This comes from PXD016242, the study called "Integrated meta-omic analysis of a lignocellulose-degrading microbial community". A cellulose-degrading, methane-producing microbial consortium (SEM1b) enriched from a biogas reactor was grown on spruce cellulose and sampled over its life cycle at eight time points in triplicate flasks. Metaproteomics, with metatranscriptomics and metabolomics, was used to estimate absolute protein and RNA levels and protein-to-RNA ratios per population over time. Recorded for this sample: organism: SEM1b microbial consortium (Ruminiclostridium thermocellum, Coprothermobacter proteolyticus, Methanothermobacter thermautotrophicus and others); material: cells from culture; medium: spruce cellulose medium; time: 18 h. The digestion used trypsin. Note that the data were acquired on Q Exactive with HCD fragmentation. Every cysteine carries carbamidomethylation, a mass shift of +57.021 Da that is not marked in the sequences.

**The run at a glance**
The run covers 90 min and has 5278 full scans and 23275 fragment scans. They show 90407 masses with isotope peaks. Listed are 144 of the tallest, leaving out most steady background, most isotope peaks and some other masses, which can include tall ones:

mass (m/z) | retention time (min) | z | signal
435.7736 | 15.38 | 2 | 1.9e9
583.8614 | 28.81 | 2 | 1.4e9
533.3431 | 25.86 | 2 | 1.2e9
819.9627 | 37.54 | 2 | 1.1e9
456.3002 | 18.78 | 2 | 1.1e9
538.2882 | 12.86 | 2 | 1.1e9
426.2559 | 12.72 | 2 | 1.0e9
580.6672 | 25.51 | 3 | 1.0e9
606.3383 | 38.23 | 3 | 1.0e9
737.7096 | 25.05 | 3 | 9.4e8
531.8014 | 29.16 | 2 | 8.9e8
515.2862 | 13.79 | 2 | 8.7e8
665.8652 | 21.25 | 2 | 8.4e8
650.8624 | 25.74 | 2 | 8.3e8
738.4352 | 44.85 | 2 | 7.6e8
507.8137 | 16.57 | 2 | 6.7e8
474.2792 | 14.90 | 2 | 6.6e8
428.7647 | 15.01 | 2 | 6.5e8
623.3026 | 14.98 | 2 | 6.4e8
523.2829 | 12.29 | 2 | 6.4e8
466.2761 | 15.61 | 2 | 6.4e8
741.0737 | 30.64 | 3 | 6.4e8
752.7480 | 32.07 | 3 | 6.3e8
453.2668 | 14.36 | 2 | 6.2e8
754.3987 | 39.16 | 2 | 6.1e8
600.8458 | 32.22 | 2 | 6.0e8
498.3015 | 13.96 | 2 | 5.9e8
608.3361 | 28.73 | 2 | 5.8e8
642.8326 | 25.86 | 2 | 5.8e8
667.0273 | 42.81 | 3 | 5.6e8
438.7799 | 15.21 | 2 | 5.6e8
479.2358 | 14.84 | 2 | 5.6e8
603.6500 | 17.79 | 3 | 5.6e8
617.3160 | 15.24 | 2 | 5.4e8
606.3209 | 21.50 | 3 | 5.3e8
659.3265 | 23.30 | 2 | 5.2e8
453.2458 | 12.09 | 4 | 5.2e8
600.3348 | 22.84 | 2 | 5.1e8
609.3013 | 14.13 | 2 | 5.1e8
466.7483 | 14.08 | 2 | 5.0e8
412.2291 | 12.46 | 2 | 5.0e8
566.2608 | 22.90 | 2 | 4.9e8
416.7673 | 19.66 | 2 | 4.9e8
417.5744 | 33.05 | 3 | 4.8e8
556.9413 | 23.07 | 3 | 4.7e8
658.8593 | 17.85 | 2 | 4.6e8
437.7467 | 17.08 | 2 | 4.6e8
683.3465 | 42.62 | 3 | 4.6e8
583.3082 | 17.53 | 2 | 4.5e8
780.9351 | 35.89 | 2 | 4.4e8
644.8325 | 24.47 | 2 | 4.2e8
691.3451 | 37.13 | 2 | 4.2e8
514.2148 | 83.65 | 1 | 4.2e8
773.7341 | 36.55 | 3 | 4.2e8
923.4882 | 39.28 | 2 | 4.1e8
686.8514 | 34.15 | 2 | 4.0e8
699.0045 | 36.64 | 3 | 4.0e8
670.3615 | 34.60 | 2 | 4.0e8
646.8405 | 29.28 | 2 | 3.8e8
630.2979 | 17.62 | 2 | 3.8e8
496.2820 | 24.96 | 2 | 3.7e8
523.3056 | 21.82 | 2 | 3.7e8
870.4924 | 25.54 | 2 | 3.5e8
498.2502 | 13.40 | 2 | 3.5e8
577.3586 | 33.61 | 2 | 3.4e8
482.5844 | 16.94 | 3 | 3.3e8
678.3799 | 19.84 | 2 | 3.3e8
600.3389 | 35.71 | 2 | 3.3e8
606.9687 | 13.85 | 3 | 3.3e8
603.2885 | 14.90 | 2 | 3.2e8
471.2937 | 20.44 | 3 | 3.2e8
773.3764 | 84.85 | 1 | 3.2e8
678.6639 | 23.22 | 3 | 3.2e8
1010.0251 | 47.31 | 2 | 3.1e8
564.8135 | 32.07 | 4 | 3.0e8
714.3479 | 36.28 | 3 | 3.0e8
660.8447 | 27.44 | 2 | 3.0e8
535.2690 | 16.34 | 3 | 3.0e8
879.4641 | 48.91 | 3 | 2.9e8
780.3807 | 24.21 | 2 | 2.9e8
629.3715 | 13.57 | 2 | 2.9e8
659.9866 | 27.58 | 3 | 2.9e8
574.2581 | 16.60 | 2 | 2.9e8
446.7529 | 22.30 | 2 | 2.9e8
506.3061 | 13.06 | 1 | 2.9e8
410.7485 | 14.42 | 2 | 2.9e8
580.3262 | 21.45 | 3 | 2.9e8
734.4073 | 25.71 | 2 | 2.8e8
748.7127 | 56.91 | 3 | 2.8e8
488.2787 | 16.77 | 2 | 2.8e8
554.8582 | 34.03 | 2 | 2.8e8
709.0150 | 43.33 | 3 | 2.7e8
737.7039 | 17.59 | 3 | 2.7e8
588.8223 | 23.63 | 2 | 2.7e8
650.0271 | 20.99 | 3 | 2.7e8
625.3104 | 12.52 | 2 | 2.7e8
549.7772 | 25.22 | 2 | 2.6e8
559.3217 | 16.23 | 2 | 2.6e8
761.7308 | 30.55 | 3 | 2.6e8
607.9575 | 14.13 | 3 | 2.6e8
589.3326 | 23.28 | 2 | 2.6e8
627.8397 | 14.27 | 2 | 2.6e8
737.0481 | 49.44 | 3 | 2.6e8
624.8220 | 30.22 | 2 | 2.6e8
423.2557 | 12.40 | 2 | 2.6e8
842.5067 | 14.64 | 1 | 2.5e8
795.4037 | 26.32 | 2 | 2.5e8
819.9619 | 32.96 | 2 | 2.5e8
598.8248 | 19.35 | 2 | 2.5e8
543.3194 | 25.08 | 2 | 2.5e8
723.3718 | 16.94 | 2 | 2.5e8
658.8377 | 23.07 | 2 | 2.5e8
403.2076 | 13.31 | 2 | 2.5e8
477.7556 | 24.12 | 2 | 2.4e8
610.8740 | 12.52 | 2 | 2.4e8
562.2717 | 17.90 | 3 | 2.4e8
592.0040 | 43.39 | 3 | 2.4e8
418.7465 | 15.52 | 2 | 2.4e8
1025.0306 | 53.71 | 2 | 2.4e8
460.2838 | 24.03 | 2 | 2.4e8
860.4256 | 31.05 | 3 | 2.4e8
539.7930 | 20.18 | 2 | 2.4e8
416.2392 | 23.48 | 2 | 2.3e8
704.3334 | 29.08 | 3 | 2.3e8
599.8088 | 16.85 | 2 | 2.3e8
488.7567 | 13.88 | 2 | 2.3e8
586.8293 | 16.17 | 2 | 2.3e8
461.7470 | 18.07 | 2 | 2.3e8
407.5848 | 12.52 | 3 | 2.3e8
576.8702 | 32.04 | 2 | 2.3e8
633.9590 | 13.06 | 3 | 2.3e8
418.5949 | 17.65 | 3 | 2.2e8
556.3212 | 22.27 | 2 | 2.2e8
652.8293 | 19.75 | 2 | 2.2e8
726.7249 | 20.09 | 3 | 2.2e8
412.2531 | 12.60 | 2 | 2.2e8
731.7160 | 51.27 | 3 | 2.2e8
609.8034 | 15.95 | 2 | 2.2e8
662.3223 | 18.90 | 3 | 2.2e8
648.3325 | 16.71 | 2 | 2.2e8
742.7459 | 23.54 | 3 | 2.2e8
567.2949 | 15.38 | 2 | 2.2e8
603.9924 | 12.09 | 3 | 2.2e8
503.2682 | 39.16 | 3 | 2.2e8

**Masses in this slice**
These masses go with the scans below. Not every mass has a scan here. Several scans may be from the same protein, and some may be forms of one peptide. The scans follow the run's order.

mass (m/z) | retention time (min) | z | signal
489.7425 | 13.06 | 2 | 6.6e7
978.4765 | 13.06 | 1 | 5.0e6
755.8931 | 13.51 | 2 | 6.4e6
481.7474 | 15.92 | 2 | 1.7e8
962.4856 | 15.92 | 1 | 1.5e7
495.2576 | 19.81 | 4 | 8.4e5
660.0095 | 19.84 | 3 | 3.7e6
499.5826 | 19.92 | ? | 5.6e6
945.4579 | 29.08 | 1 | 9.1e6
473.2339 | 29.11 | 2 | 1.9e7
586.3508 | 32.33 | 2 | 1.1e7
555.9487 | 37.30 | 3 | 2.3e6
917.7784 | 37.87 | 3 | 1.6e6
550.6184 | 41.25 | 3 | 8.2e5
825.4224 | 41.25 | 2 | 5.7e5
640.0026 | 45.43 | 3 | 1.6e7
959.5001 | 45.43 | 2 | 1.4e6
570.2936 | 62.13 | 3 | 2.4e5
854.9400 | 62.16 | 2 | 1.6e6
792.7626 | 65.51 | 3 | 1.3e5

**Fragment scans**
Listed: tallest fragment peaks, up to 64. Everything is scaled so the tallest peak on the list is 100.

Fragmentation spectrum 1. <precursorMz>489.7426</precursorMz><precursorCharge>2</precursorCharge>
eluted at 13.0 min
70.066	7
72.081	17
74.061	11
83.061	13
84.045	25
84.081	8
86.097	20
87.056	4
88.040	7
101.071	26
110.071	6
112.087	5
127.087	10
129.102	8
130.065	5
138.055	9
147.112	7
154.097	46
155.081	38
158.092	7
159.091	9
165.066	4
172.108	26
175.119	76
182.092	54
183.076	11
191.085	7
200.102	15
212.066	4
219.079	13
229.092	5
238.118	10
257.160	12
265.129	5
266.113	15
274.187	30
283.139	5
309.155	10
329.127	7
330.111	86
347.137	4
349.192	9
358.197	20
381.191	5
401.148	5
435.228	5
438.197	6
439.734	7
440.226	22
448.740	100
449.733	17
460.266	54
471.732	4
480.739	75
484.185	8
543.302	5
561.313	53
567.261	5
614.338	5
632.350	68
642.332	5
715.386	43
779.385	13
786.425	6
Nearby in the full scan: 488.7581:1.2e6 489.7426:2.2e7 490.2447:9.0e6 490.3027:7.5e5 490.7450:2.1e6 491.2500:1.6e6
Candidate peptides:
  QAM(ox)ATWVR (very strong)
Protein: Uroporphyrinogen decarboxylase (URO-D) domain-containing protein (TEPIRE1_0326, U4QKJ7, Tepidanaerobacter acetatoxydans)
Annotation: 72.081 = Imm-V; 74.061 = Imm-T; 84.045 = Imm-Q-NH3; 101.071 = a1; 112.087 = Imm-R-NH3; 158.092 = y1-NH3; 159.091 = Imm-W; 172.108 = a2; 175.119 = y1; 182.092 = b2-H2O; 183.076 = b2-NH3; 191.085 = internal AM(ox)-CO; 200.102 = b2; 219.079 = internal AM(ox); 257.160 = y2-NH3; 274.187 = y2; 283.139 = b3-CH4SO; 329.127 = b3-H2O; 330.111 = b3-NH3; 347.137 = b3; 381.191 = y6-H2O 2+; 401.148 = b4-NH3; 460.266 = y3; 480.739 = p-H2O 2+; 543.302 = y4-H2O; 561.313 = y4; 614.338 = y5-H2O; 632.350 = y5; 715.386 = y6-CH4SO; 779.385 = y6; 786.425 = y7-CH4SO

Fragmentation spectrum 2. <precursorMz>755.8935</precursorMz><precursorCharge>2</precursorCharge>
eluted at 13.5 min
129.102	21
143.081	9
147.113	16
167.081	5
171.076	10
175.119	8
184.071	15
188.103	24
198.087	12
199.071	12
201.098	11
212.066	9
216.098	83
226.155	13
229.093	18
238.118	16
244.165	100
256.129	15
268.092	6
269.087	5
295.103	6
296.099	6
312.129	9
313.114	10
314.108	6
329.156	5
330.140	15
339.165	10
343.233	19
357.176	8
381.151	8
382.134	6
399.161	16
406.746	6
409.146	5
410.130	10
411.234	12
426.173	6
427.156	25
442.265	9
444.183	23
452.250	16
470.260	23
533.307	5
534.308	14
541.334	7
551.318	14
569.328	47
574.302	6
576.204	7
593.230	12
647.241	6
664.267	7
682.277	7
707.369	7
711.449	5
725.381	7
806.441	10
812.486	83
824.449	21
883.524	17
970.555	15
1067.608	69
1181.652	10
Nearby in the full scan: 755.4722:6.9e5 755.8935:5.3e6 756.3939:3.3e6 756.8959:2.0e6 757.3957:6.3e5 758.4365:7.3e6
Candidate peptides:
  NTNNPSAPGTTIVPK (very strong)
Protein: Aspartokinase (Cthe_1375, A3DF78, Acetivibrio thermocellus)
Annotation: 129.102 = y1-H2O; 147.113 = y1; 188.103 = a2; 198.087 = b2-H2O; 199.071 = b2-NH3; 201.098 = internal NN-CO; 216.098 = b2; 226.155 = y2-H2O; 229.093 = internal NN; 238.118 = internal PSA-H2O; 244.165 = y2; 256.129 = internal PSA; 312.129 = b3-H2O; 313.114 = b3-NH3; 330.140 = b3; 343.233 = y3; 357.176 = internal PGTT; 406.746 = y8 2+; 426.173 = b4-H2O; 427.156 = b4-NH3; 442.265 = y9 2+; 444.183 = b4; 470.260 = internal PGTTI; 534.308 = y11 2+; 569.328 = internal PGTTIV; 682.277 = b7-NH3; 812.486 = y8; 883.524 = y9; 970.555 = y10; 1067.608 = y11; 1181.652 = y12

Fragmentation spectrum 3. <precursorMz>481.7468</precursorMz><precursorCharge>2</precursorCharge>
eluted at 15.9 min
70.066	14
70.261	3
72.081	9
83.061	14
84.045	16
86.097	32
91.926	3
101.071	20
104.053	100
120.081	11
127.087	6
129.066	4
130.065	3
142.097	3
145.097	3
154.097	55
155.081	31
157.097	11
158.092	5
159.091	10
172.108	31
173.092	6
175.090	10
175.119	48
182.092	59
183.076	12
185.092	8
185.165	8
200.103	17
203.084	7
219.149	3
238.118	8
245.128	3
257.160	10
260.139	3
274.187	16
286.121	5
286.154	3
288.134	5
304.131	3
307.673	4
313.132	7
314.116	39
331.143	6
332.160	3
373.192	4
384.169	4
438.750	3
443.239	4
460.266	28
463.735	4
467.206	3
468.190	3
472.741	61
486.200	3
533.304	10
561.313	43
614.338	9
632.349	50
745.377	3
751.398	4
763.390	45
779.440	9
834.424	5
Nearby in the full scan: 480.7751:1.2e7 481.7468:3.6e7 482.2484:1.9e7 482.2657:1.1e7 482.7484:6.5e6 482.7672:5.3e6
Against scan 1, the neutral mass is about 15.99 Da lighter. Shared peaks include that scan's b2, y1, y2, y3, y4 and y5. Moved by the same mass: scan 1's b3 to 331.143, y6 to 763.390.
Candidate peptides:
  QAMATWVR (very strong)
Protein: Uroporphyrinogen decarboxylase (URO-D) domain-containing protein (TEPIRE1_0326, U4QKJ7, Tepidanaerobacter acetatoxydans)
Annotation: 72.081 = Imm-V; 84.045 = Imm-Q-NH3; 101.071 = a1; 104.053 = Imm-M; 145.097 = internal AT-CO; 155.081 = internal AT-H2O; 158.092 = y1-NH3; 159.091 = Imm-W; 172.108 = a2; 173.092 = internal AT; 175.090 = internal AM-CO; 175.119 = y1; 182.092 = b2-H2O; 183.076 = b2-NH3; 200.103 = b2; 203.084 = internal AM; 257.160 = y2-NH3; 260.139 = internal TW-CO; 274.187 = y2; 286.121 = internal MAT-H2O; 286.154 = internal WV; 288.134 = internal TW; 304.131 = internal MAT; 307.673 = y5-H2O 2+; 313.132 = b3-H2O; 314.116 = b3-NH3; 331.143 = b3; 373.192 = y6-H2O 2+; 384.169 = b4-H2O; 443.239 = y3-NH3; 460.266 = y3; 472.741 = p-H2O 2+; 486.200 = b5-NH3; 561.313 = y4; 614.338 = y5-H2O; 632.349 = y5; 745.377 = y6-H2O; 763.390 = y6; 834.424 = y7

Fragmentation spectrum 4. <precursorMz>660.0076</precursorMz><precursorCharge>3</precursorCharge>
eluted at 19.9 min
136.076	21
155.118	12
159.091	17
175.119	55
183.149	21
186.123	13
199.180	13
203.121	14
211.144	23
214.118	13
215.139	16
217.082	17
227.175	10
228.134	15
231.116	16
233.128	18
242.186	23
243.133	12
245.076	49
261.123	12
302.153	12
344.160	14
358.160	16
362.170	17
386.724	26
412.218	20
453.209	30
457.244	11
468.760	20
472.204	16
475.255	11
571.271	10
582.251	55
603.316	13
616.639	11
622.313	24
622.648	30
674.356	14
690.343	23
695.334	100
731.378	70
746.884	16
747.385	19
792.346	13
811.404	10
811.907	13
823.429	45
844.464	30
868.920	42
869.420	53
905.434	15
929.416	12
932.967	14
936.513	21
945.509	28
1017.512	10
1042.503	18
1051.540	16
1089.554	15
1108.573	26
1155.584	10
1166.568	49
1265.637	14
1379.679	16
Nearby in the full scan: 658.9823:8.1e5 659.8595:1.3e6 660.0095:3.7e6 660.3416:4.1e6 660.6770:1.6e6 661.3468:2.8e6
Candidate peptides:
  IKDELNVDDIKIEYDR (very strong)
Protein: Aspartokinase (Cthe_1375, A3DF78, Acetivibrio thermocellus)
Annotation: 136.076 = Imm-Y; 175.119 = y1; 186.123 = internal NV-CO; 214.118 = internal NV; 215.139 = internal EL-CO; 217.082 = internal DE-CO; 228.134 = internal LN; 242.186 = b2; 243.133 = internal EL; 245.076 = internal DE; 358.160 = internal DEL; 412.218 = y6 2+; 453.209 = y3; 468.760 = y7 2+; 472.204 = internal DELN; 582.251 = y4; 622.313 = y15 3+; 622.648 = y15 3+ 13C; 690.343 = y11 2+; 695.334 = y5; 746.884 = y12 2+; 747.385 = y12 2+ 13C; 811.404 = y13 2+; 811.907 = y13 2+ 13C; 823.429 = y6; 868.920 = y14 2+; 869.420 = y14 2+ 13C; 932.967 = y15 2+; 936.513 = y7; 1042.503 = b9; 1051.540 = y8; 1155.584 = b10; 1166.568 = y9; 1265.637 = y10; 1379.679 = y11
Probably mixed in: LPYTIGGGIGQSR [z=2] - 211.144 = b2; 475.255 = b4; 674.356 = y7; 731.378 = y8; 844.464 = y9; 945.509 = y10; 1108.573 = y11

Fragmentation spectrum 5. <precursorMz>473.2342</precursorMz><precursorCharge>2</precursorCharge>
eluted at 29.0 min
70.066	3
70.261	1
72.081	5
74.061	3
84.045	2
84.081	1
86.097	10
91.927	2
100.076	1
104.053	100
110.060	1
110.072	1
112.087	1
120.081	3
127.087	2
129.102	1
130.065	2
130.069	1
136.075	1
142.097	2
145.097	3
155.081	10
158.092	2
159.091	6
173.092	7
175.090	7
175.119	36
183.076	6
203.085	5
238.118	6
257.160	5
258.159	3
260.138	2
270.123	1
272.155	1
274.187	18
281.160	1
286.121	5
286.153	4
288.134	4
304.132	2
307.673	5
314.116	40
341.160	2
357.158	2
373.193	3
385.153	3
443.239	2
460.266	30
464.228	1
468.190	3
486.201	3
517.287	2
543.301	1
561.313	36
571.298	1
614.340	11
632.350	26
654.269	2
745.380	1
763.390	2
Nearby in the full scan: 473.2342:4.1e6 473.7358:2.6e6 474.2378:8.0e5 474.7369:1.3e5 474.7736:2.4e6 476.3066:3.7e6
Compared with scan 3, this peptide measures about 17.03 Da lighter. Recurring here: that scan's y1, y2, y3, y4, y5 and y6. Shifted by that mass: that scan's b2 to 183.076, b3 to 314.116.
Candidate peptides:
  (pyro)-QAMATWVR (very strong)
Protein: Uroporphyrinogen decarboxylase (URO-D) domain-containing protein (TEPIRE1_0326, U4QKJ7, Tepidanaerobacter acetatoxydans)
Annotation: 72.081 = Imm-V; 74.061 = Imm-T; 84.045 = a1; 104.053 = Imm-M; 112.087 = Imm-R-NH3; 145.097 = internal AT-CO; 155.081 = a2; 158.092 = y1-NH3; 159.091 = Imm-W; 173.092 = internal AT; 175.090 = internal AM-CO; 175.119 = y1; 183.076 = b2; 203.085 = internal AM; 257.160 = y2-NH3; 258.159 = internal WV-CO; 260.138 = internal TW-CO; 270.123 = internal TW-H2O; 272.155 = y4-H2O 2+; 274.187 = y2; 281.160 = y4 2+; 286.121 = a3; 286.153 = internal WV; 288.134 = internal TW; 304.132 = internal MAT; 307.673 = y5-H2O 2+; 314.116 = b3; 357.158 = a4; 373.193 = y6-H2O 2+; 385.153 = b4; 443.239 = y3-NH3; 460.266 = y3; 464.228 = p-H2O 2+; 468.190 = b5-H2O; 486.201 = b5; 543.301 = y4-H2O; 561.313 = y4; 614.340 = y5-H2O; 632.350 = y5; 654.269 = b6-H2O; 745.380 = y6-H2O; 763.390 = y6

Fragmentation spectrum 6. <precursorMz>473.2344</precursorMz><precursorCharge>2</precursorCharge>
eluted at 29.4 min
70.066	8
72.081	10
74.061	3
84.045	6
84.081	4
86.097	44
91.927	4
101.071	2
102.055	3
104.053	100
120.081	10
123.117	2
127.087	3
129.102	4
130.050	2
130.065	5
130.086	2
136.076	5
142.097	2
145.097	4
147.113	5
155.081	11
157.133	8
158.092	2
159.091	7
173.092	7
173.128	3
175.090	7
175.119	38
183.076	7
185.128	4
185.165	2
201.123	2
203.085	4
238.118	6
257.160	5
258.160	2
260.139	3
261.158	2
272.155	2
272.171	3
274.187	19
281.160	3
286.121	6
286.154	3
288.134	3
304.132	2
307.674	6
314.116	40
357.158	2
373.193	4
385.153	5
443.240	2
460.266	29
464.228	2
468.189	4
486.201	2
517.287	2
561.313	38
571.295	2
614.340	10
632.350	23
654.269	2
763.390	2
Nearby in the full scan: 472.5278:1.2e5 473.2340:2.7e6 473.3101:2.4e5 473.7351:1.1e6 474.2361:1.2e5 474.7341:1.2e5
Same precursor as scan 5 and at about the same time. Shared peaks include scan 5's b5, y1, y2, y3, y4, y4 2+, y5 and y6.
Candidate peptides:
  (pyro)-QAMATWVR (very strong)
Protein: Uroporphyrinogen decarboxylase (URO-D) domain-containing protein (TEPIRE1_0326, U4QKJ7, Tepidanaerobacter acetatoxydans)
Annotation: 72.081 = Imm-V; 74.061 = Imm-T; 84.045 = a1; 101.071 = Imm-Q; 104.053 = Imm-M; 145.097 = internal AT-CO; 155.081 = a2; 158.092 = y1-NH3; 159.091 = Imm-W; 173.092 = internal AT; 175.090 = internal AM-CO; 175.119 = y1; 183.076 = b2; 203.085 = internal AM; 257.160 = y2-NH3; 258.160 = internal WV-CO; 260.139 = internal TW-CO; 272.155 = y4-H2O 2+; 274.187 = y2; 281.160 = y4 2+; 286.121 = a3; 286.154 = internal WV; 288.134 = internal TW; 304.132 = internal MAT; 307.674 = y5-H2O 2+; 314.116 = b3; 357.158 = a4; 373.193 = y6-H2O 2+; 385.153 = b4; 443.240 = y3-NH3; 460.266 = y3; 464.228 = p-H2O 2+; 468.189 = b5-H2O; 486.201 = b5; 561.313 = y4; 614.340 = y5-H2O; 632.350 = y5; 654.269 = b6-H2O; 763.390 = y6

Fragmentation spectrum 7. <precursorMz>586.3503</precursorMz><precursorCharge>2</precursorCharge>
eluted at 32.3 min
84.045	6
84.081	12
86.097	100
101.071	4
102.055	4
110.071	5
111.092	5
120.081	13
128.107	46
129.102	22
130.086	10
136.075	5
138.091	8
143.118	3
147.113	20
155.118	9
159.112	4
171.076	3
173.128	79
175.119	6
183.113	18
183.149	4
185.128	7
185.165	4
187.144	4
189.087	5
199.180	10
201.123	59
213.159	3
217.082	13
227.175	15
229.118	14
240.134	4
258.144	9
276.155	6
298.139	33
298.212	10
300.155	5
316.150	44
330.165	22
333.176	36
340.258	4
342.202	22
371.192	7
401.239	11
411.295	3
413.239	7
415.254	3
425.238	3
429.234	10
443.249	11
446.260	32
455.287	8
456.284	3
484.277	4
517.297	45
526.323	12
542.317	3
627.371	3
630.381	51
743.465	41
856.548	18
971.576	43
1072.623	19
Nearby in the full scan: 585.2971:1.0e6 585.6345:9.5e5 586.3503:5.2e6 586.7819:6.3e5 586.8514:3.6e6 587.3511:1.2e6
Candidate peptides:
  VTDLLIALGEK (very strong)
Protein: Aspartokinase (Cthe_1375, A3DF78, Acetivibrio thermocellus)
Annotation: 84.045 = Imm-E-H2O; 84.081 = Imm-K-NH3; 86.097 = Imm-L/I; 102.055 = Imm-E; 129.102 = y1-H2O; 130.086 = y1-NH3; 147.113 = y1; 173.128 = a2; 183.113 = b2-H2O; 185.128 = internal IA; 189.087 = internal TD-CO; 199.180 = internal LL-CO; 201.123 = b2; 217.082 = internal TD; 227.175 = internal LL; 229.118 = internal DL; 258.144 = y2-H2O; 276.155 = y2; 298.139 = b3-H2O; 298.212 = internal LIA; 300.155 = internal LGE; 316.150 = b3; 330.165 = internal TDL; 333.176 = y3; 340.258 = internal LLI; 342.202 = internal DLL; 371.192 = internal ALGE; 401.239 = a4; 411.295 = internal LLIA; 429.234 = b4; 443.249 = internal TDLL; 446.260 = y4; 455.287 = internal DLLI; 517.297 = y5; 542.317 = b5; 630.381 = y6; 743.465 = y7; 856.548 = y8; 971.576 = y9; 1072.623 = y10

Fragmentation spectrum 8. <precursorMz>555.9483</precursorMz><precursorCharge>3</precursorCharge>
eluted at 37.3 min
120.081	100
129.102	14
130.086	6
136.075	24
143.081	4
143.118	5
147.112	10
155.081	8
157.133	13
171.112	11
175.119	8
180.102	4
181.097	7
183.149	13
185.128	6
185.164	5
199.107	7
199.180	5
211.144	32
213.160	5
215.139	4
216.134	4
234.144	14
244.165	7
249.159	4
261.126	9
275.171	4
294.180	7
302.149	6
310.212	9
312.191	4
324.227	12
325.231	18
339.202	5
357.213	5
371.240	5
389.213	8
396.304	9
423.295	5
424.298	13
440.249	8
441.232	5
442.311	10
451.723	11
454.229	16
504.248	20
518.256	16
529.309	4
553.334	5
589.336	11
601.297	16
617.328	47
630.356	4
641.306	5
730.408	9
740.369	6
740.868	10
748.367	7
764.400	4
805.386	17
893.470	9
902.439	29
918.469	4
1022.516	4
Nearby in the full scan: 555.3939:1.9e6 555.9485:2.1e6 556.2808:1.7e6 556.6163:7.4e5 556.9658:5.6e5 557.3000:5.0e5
Candidate peptides:
  DKIM(ox)IFPGFFGYSK (very strong)
Protein: Aspartokinase (Cthe_1375, A3DF78, Acetivibrio thermocellus)
Annotation: 120.081 = Imm-F; 129.102 = y1-H2O; 130.086 = y1-NH3; 136.075 = Imm-Y; 147.112 = y1; 155.081 = internal PG; 199.107 = y3 2+; 216.134 = a2; 234.144 = y2; 261.126 = internal IM(ox); 302.149 = internal FPG; 339.202 = b3-H2O; 357.213 = b3; 440.249 = b4-CH4SO; 451.723 = y8 2+; 454.229 = y4; 504.248 = b4; 553.334 = b5-CH4SO; 589.336 = a5; 601.297 = y5; 617.328 = b5; 748.367 = y6; 764.400 = b6; 805.386 = y7; 902.439 = y8; 918.469 = b8

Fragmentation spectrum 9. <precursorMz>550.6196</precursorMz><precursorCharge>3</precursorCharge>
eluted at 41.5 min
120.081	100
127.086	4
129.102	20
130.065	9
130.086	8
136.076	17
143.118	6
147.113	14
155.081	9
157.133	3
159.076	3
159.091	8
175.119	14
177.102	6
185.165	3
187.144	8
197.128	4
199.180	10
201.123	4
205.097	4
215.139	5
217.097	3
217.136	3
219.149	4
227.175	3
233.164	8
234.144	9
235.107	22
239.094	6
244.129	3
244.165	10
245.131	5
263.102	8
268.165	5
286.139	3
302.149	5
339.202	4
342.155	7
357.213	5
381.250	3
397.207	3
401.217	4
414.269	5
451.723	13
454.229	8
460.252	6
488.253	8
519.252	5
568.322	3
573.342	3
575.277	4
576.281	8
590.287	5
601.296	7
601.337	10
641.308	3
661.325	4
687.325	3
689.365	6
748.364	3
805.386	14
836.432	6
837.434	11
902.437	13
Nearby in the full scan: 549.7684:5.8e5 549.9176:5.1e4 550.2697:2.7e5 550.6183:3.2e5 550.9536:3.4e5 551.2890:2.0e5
Compared with scan 8, the neutral mass is about 15.99 Da lighter. The peaks in common include that scan's y1, y2, y4, y5, y6, y7, y8 and y8 2+. Shifted by that mass: that scan's b4 to 488.253, b5 to 601.337.
Candidate peptides:
  DKIMIFPGFFGYSK (very strong)
Protein: Aspartokinase (Cthe_1375, A3DF78, Acetivibrio thermocellus)
Annotation: 120.081 = Imm-F; 127.086 = internal PG-CO; 129.102 = y1-H2O; 130.086 = y1-NH3; 136.076 = Imm-Y; 147.113 = y1; 155.081 = internal PG; 177.102 = internal GF-CO; 205.097 = internal GF; 217.136 = internal IM-CO; 234.144 = y2; 244.129 = b2; 245.131 = internal IM; 302.149 = internal FPG; 339.202 = b3-H2O; 357.213 = b3; 397.207 = y3; 451.723 = y8 2+; 454.229 = y4; 488.253 = b4; 573.342 = a5; 601.296 = y5; 601.337 = b5; 748.364 = y6; 805.386 = y7; 902.437 = y8

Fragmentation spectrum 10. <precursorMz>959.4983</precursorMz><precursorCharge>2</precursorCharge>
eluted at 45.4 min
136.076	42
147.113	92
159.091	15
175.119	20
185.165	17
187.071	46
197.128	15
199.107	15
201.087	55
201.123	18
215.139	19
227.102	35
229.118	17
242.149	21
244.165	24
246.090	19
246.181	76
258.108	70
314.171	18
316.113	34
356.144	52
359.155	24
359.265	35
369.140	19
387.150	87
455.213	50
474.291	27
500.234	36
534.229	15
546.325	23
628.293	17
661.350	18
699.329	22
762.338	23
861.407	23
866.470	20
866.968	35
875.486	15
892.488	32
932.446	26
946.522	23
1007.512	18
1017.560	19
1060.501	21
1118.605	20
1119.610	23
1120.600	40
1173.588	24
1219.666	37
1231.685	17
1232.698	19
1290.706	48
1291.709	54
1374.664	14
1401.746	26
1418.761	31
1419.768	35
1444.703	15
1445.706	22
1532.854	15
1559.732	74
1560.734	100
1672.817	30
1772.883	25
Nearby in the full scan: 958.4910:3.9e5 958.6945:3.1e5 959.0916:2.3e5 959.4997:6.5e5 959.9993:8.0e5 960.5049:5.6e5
Candidate peptides:
  ADAELQAVIDRFDDIVK (very strong)
Protein: Aspartokinase (Cthe_1375, A3DF78, Acetivibrio thermocellus)
Annotation: 147.113 = y1; 187.071 = b2; 201.087 = internal AE; 201.123 = internal ID-CO; 229.118 = internal ID; 242.149 = internal LQ; 246.181 = y2; 258.108 = b3; 314.171 = internal AEL; 316.113 = internal DAE; 359.155 = a4; 359.265 = y3; 369.140 = b4-H2O; 387.150 = b4; 474.291 = y4; 500.234 = b5; 534.229 = internal DRFD; 628.293 = b6; 699.329 = b7; 866.470 = y15 2+; 866.968 = y15 2+ 13C; 892.488 = y7; 1007.512 = y8; 1120.600 = y9; 1219.666 = y10; 1290.706 = y11; 1291.709 = y11 13C; 1401.746 = y12-NH3; 1418.761 = y12; 1419.768 = y12 13C; 1444.703 = b13; 1445.706 = b13 13C; 1559.732 = b14; 1560.734 = b14 13C; 1672.817 = b15

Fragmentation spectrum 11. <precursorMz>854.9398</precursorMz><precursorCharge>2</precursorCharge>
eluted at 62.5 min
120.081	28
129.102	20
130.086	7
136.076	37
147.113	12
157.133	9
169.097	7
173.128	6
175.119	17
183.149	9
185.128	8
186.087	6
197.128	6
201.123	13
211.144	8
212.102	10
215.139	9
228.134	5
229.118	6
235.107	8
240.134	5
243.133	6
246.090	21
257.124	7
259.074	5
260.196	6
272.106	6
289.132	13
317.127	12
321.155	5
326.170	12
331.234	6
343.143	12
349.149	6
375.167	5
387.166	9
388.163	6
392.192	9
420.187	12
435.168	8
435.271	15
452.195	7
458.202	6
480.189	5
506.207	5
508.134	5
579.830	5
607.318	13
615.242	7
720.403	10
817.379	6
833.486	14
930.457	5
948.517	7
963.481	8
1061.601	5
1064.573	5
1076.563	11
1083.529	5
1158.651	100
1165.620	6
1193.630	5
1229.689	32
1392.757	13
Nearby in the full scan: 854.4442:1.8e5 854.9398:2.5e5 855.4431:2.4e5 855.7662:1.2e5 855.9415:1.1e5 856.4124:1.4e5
Candidate peptides:
  MGGAYAPLDIIGDFLR (very strong)
Protein: Uroporphyrinogen decarboxylase (URO-D) domain-containing protein (TEPIRE1_0326, U4QKJ7, Tepidanaerobacter acetatoxydans)
Annotation: 120.081 = Imm-F; 136.076 = Imm-Y; 169.097 = internal AP; 175.119 = y1; 183.149 = internal PL-CO; 186.087 = internal GGA; 201.123 = internal LD-CO; 211.144 = internal PL; 229.118 = internal LD; 235.107 = internal AY; 246.090 = b3; 289.132 = a4; 317.127 = b4; 326.170 = internal PLD; 349.149 = internal GGAY; 435.271 = y3; 452.195 = a5; 480.189 = b5; 579.830 = y10 2+; 607.318 = y5; 720.403 = y6; 833.486 = y7; 948.517 = y8; 1061.601 = y9; 1158.651 = y10; 1229.689 = y11; 1392.757 = y12

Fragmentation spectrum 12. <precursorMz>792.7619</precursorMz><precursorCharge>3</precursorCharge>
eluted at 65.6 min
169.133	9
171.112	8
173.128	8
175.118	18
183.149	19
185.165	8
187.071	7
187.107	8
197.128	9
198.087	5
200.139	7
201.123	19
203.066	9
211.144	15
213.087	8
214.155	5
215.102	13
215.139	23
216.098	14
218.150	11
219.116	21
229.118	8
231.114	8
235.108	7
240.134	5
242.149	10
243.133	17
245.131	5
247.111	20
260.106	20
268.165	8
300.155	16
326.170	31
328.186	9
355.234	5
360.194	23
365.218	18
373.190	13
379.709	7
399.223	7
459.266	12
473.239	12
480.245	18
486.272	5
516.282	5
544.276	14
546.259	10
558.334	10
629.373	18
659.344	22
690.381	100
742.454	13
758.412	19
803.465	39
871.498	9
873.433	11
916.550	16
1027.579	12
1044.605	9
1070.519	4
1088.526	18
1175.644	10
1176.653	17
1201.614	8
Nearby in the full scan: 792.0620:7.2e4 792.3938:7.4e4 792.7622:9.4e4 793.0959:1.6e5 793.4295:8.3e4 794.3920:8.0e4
Candidate peptides:
  MVIGELIDSQIMQLLPIDFAK via the M+2 peak (weak)
  MVIGELIDSQ(deam)IMQLLPIDFAK via the M+1 peak (very weak)
The extra dalton could be deamidation or an isotope peak.
Protein: CheC, inhibitor of MCP methylation / FliN fusion protein (Cthe_0478, A3DCN7, Acetivibrio thermocellus)
Annotation for the leading candidate: 200.139 = y2-H2O; 201.123 = y2-NH3; 218.150 = y2; 231.114 = b2; 300.155 = internal IGE; 326.170 = internal PID; 355.234 = internal QLL; 365.218 = y3; 373.190 = internal QIM; 399.223 = internal VIGE; 473.239 = internal PIDF; 480.245 = y4; 486.272 = internal IMQL; 544.276 = internal PIDFA; 690.381 = y6; 803.465 = y7; 916.550 = y8; 1027.579 = y9-NH3; 1044.605 = y9; 1175.644 = y10; 1176.653 = y10 13C

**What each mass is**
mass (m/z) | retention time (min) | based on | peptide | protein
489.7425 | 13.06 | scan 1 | QAM(ox)ATWVR | Uroporphyrinogen decarboxylase (URO-D) domain-containing protein (U4QKJ7)
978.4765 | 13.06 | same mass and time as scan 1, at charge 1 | QAM(ox)ATWVR | Uroporphyrinogen decarboxylase (URO-D) domain-containing protein (U4QKJ7)
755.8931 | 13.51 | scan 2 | NTNNPSAPGTTIVPK | Aspartokinase (A3DF78)
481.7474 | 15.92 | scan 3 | QAMATWVR | Uroporphyrinogen decarboxylase (URO-D) domain-containing protein (U4QKJ7)
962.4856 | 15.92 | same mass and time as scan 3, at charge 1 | QAMATWVR | Uroporphyrinogen decarboxylase (URO-D) domain-containing protein (U4QKJ7)
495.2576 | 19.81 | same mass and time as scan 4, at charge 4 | IKDELNVDDIKIEYDR | Aspartokinase (A3DF78)
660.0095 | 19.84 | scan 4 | IKDELNVDDIKIEYDR | Aspartokinase (A3DF78)
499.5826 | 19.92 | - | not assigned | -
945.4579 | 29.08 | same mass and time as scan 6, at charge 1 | (pyro)-QAMATWVR | Uroporphyrinogen decarboxylase (URO-D) domain-containing protein (U4QKJ7)
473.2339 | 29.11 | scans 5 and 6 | (pyro)-QAMATWVR | Uroporphyrinogen decarboxylase (URO-D) domain-containing protein (U4QKJ7)
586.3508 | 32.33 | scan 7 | VTDLLIALGEK | Aspartokinase (A3DF78)
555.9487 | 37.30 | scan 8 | DKIM(ox)IFPGFFGYSK | Aspartokinase (A3DF78)
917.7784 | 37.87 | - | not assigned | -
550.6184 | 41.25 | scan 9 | DKIMIFPGFFGYSK | Aspartokinase (A3DF78)
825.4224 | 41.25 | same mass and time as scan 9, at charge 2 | DKIMIFPGFFGYSK | Aspartokinase (A3DF78)
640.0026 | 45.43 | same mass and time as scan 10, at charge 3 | ADAELQAVIDRFDDIVK | Aspartokinase (A3DF78)
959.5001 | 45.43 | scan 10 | ADAELQAVIDRFDDIVK | Aspartokinase (A3DF78)
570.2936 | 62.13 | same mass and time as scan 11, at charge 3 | MGGAYAPLDIIGDFLR | Uroporphyrinogen decarboxylase (URO-D) domain-containing protein (U4QKJ7)
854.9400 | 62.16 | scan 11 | MGGAYAPLDIIGDFLR | Uroporphyrinogen decarboxylase (URO-D) domain-containing protein (U4QKJ7)
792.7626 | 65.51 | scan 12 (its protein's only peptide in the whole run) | MVIGELIDSQIMQLLPIDFAK via the M+2 peak (uncertain) | CheC, inhibitor of MCP methylation / FliN fusion protein (A3DCN7) (rests on one peptide)

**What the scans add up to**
- Scans 1, 3, 5, 6 and 11: 2 peptides of Uroporphyrinogen decarboxylase (URO-D) domain-containing protein (TEPIRE1_0326, U4QKJ7, Tepidanaerobacter acetatoxydans). These scans cover residues 172-179 and 208-223 of its 410 residues.
- Scans 2, 4, 7, 8, 9 and 10: 5 peptides of Aspartokinase (Cthe_1375, A3DF78, Acetivibrio thermocellus). These scans cover residues 48-58, 65-81, 174-187, 276-290 and 369-384 of its 449 residues.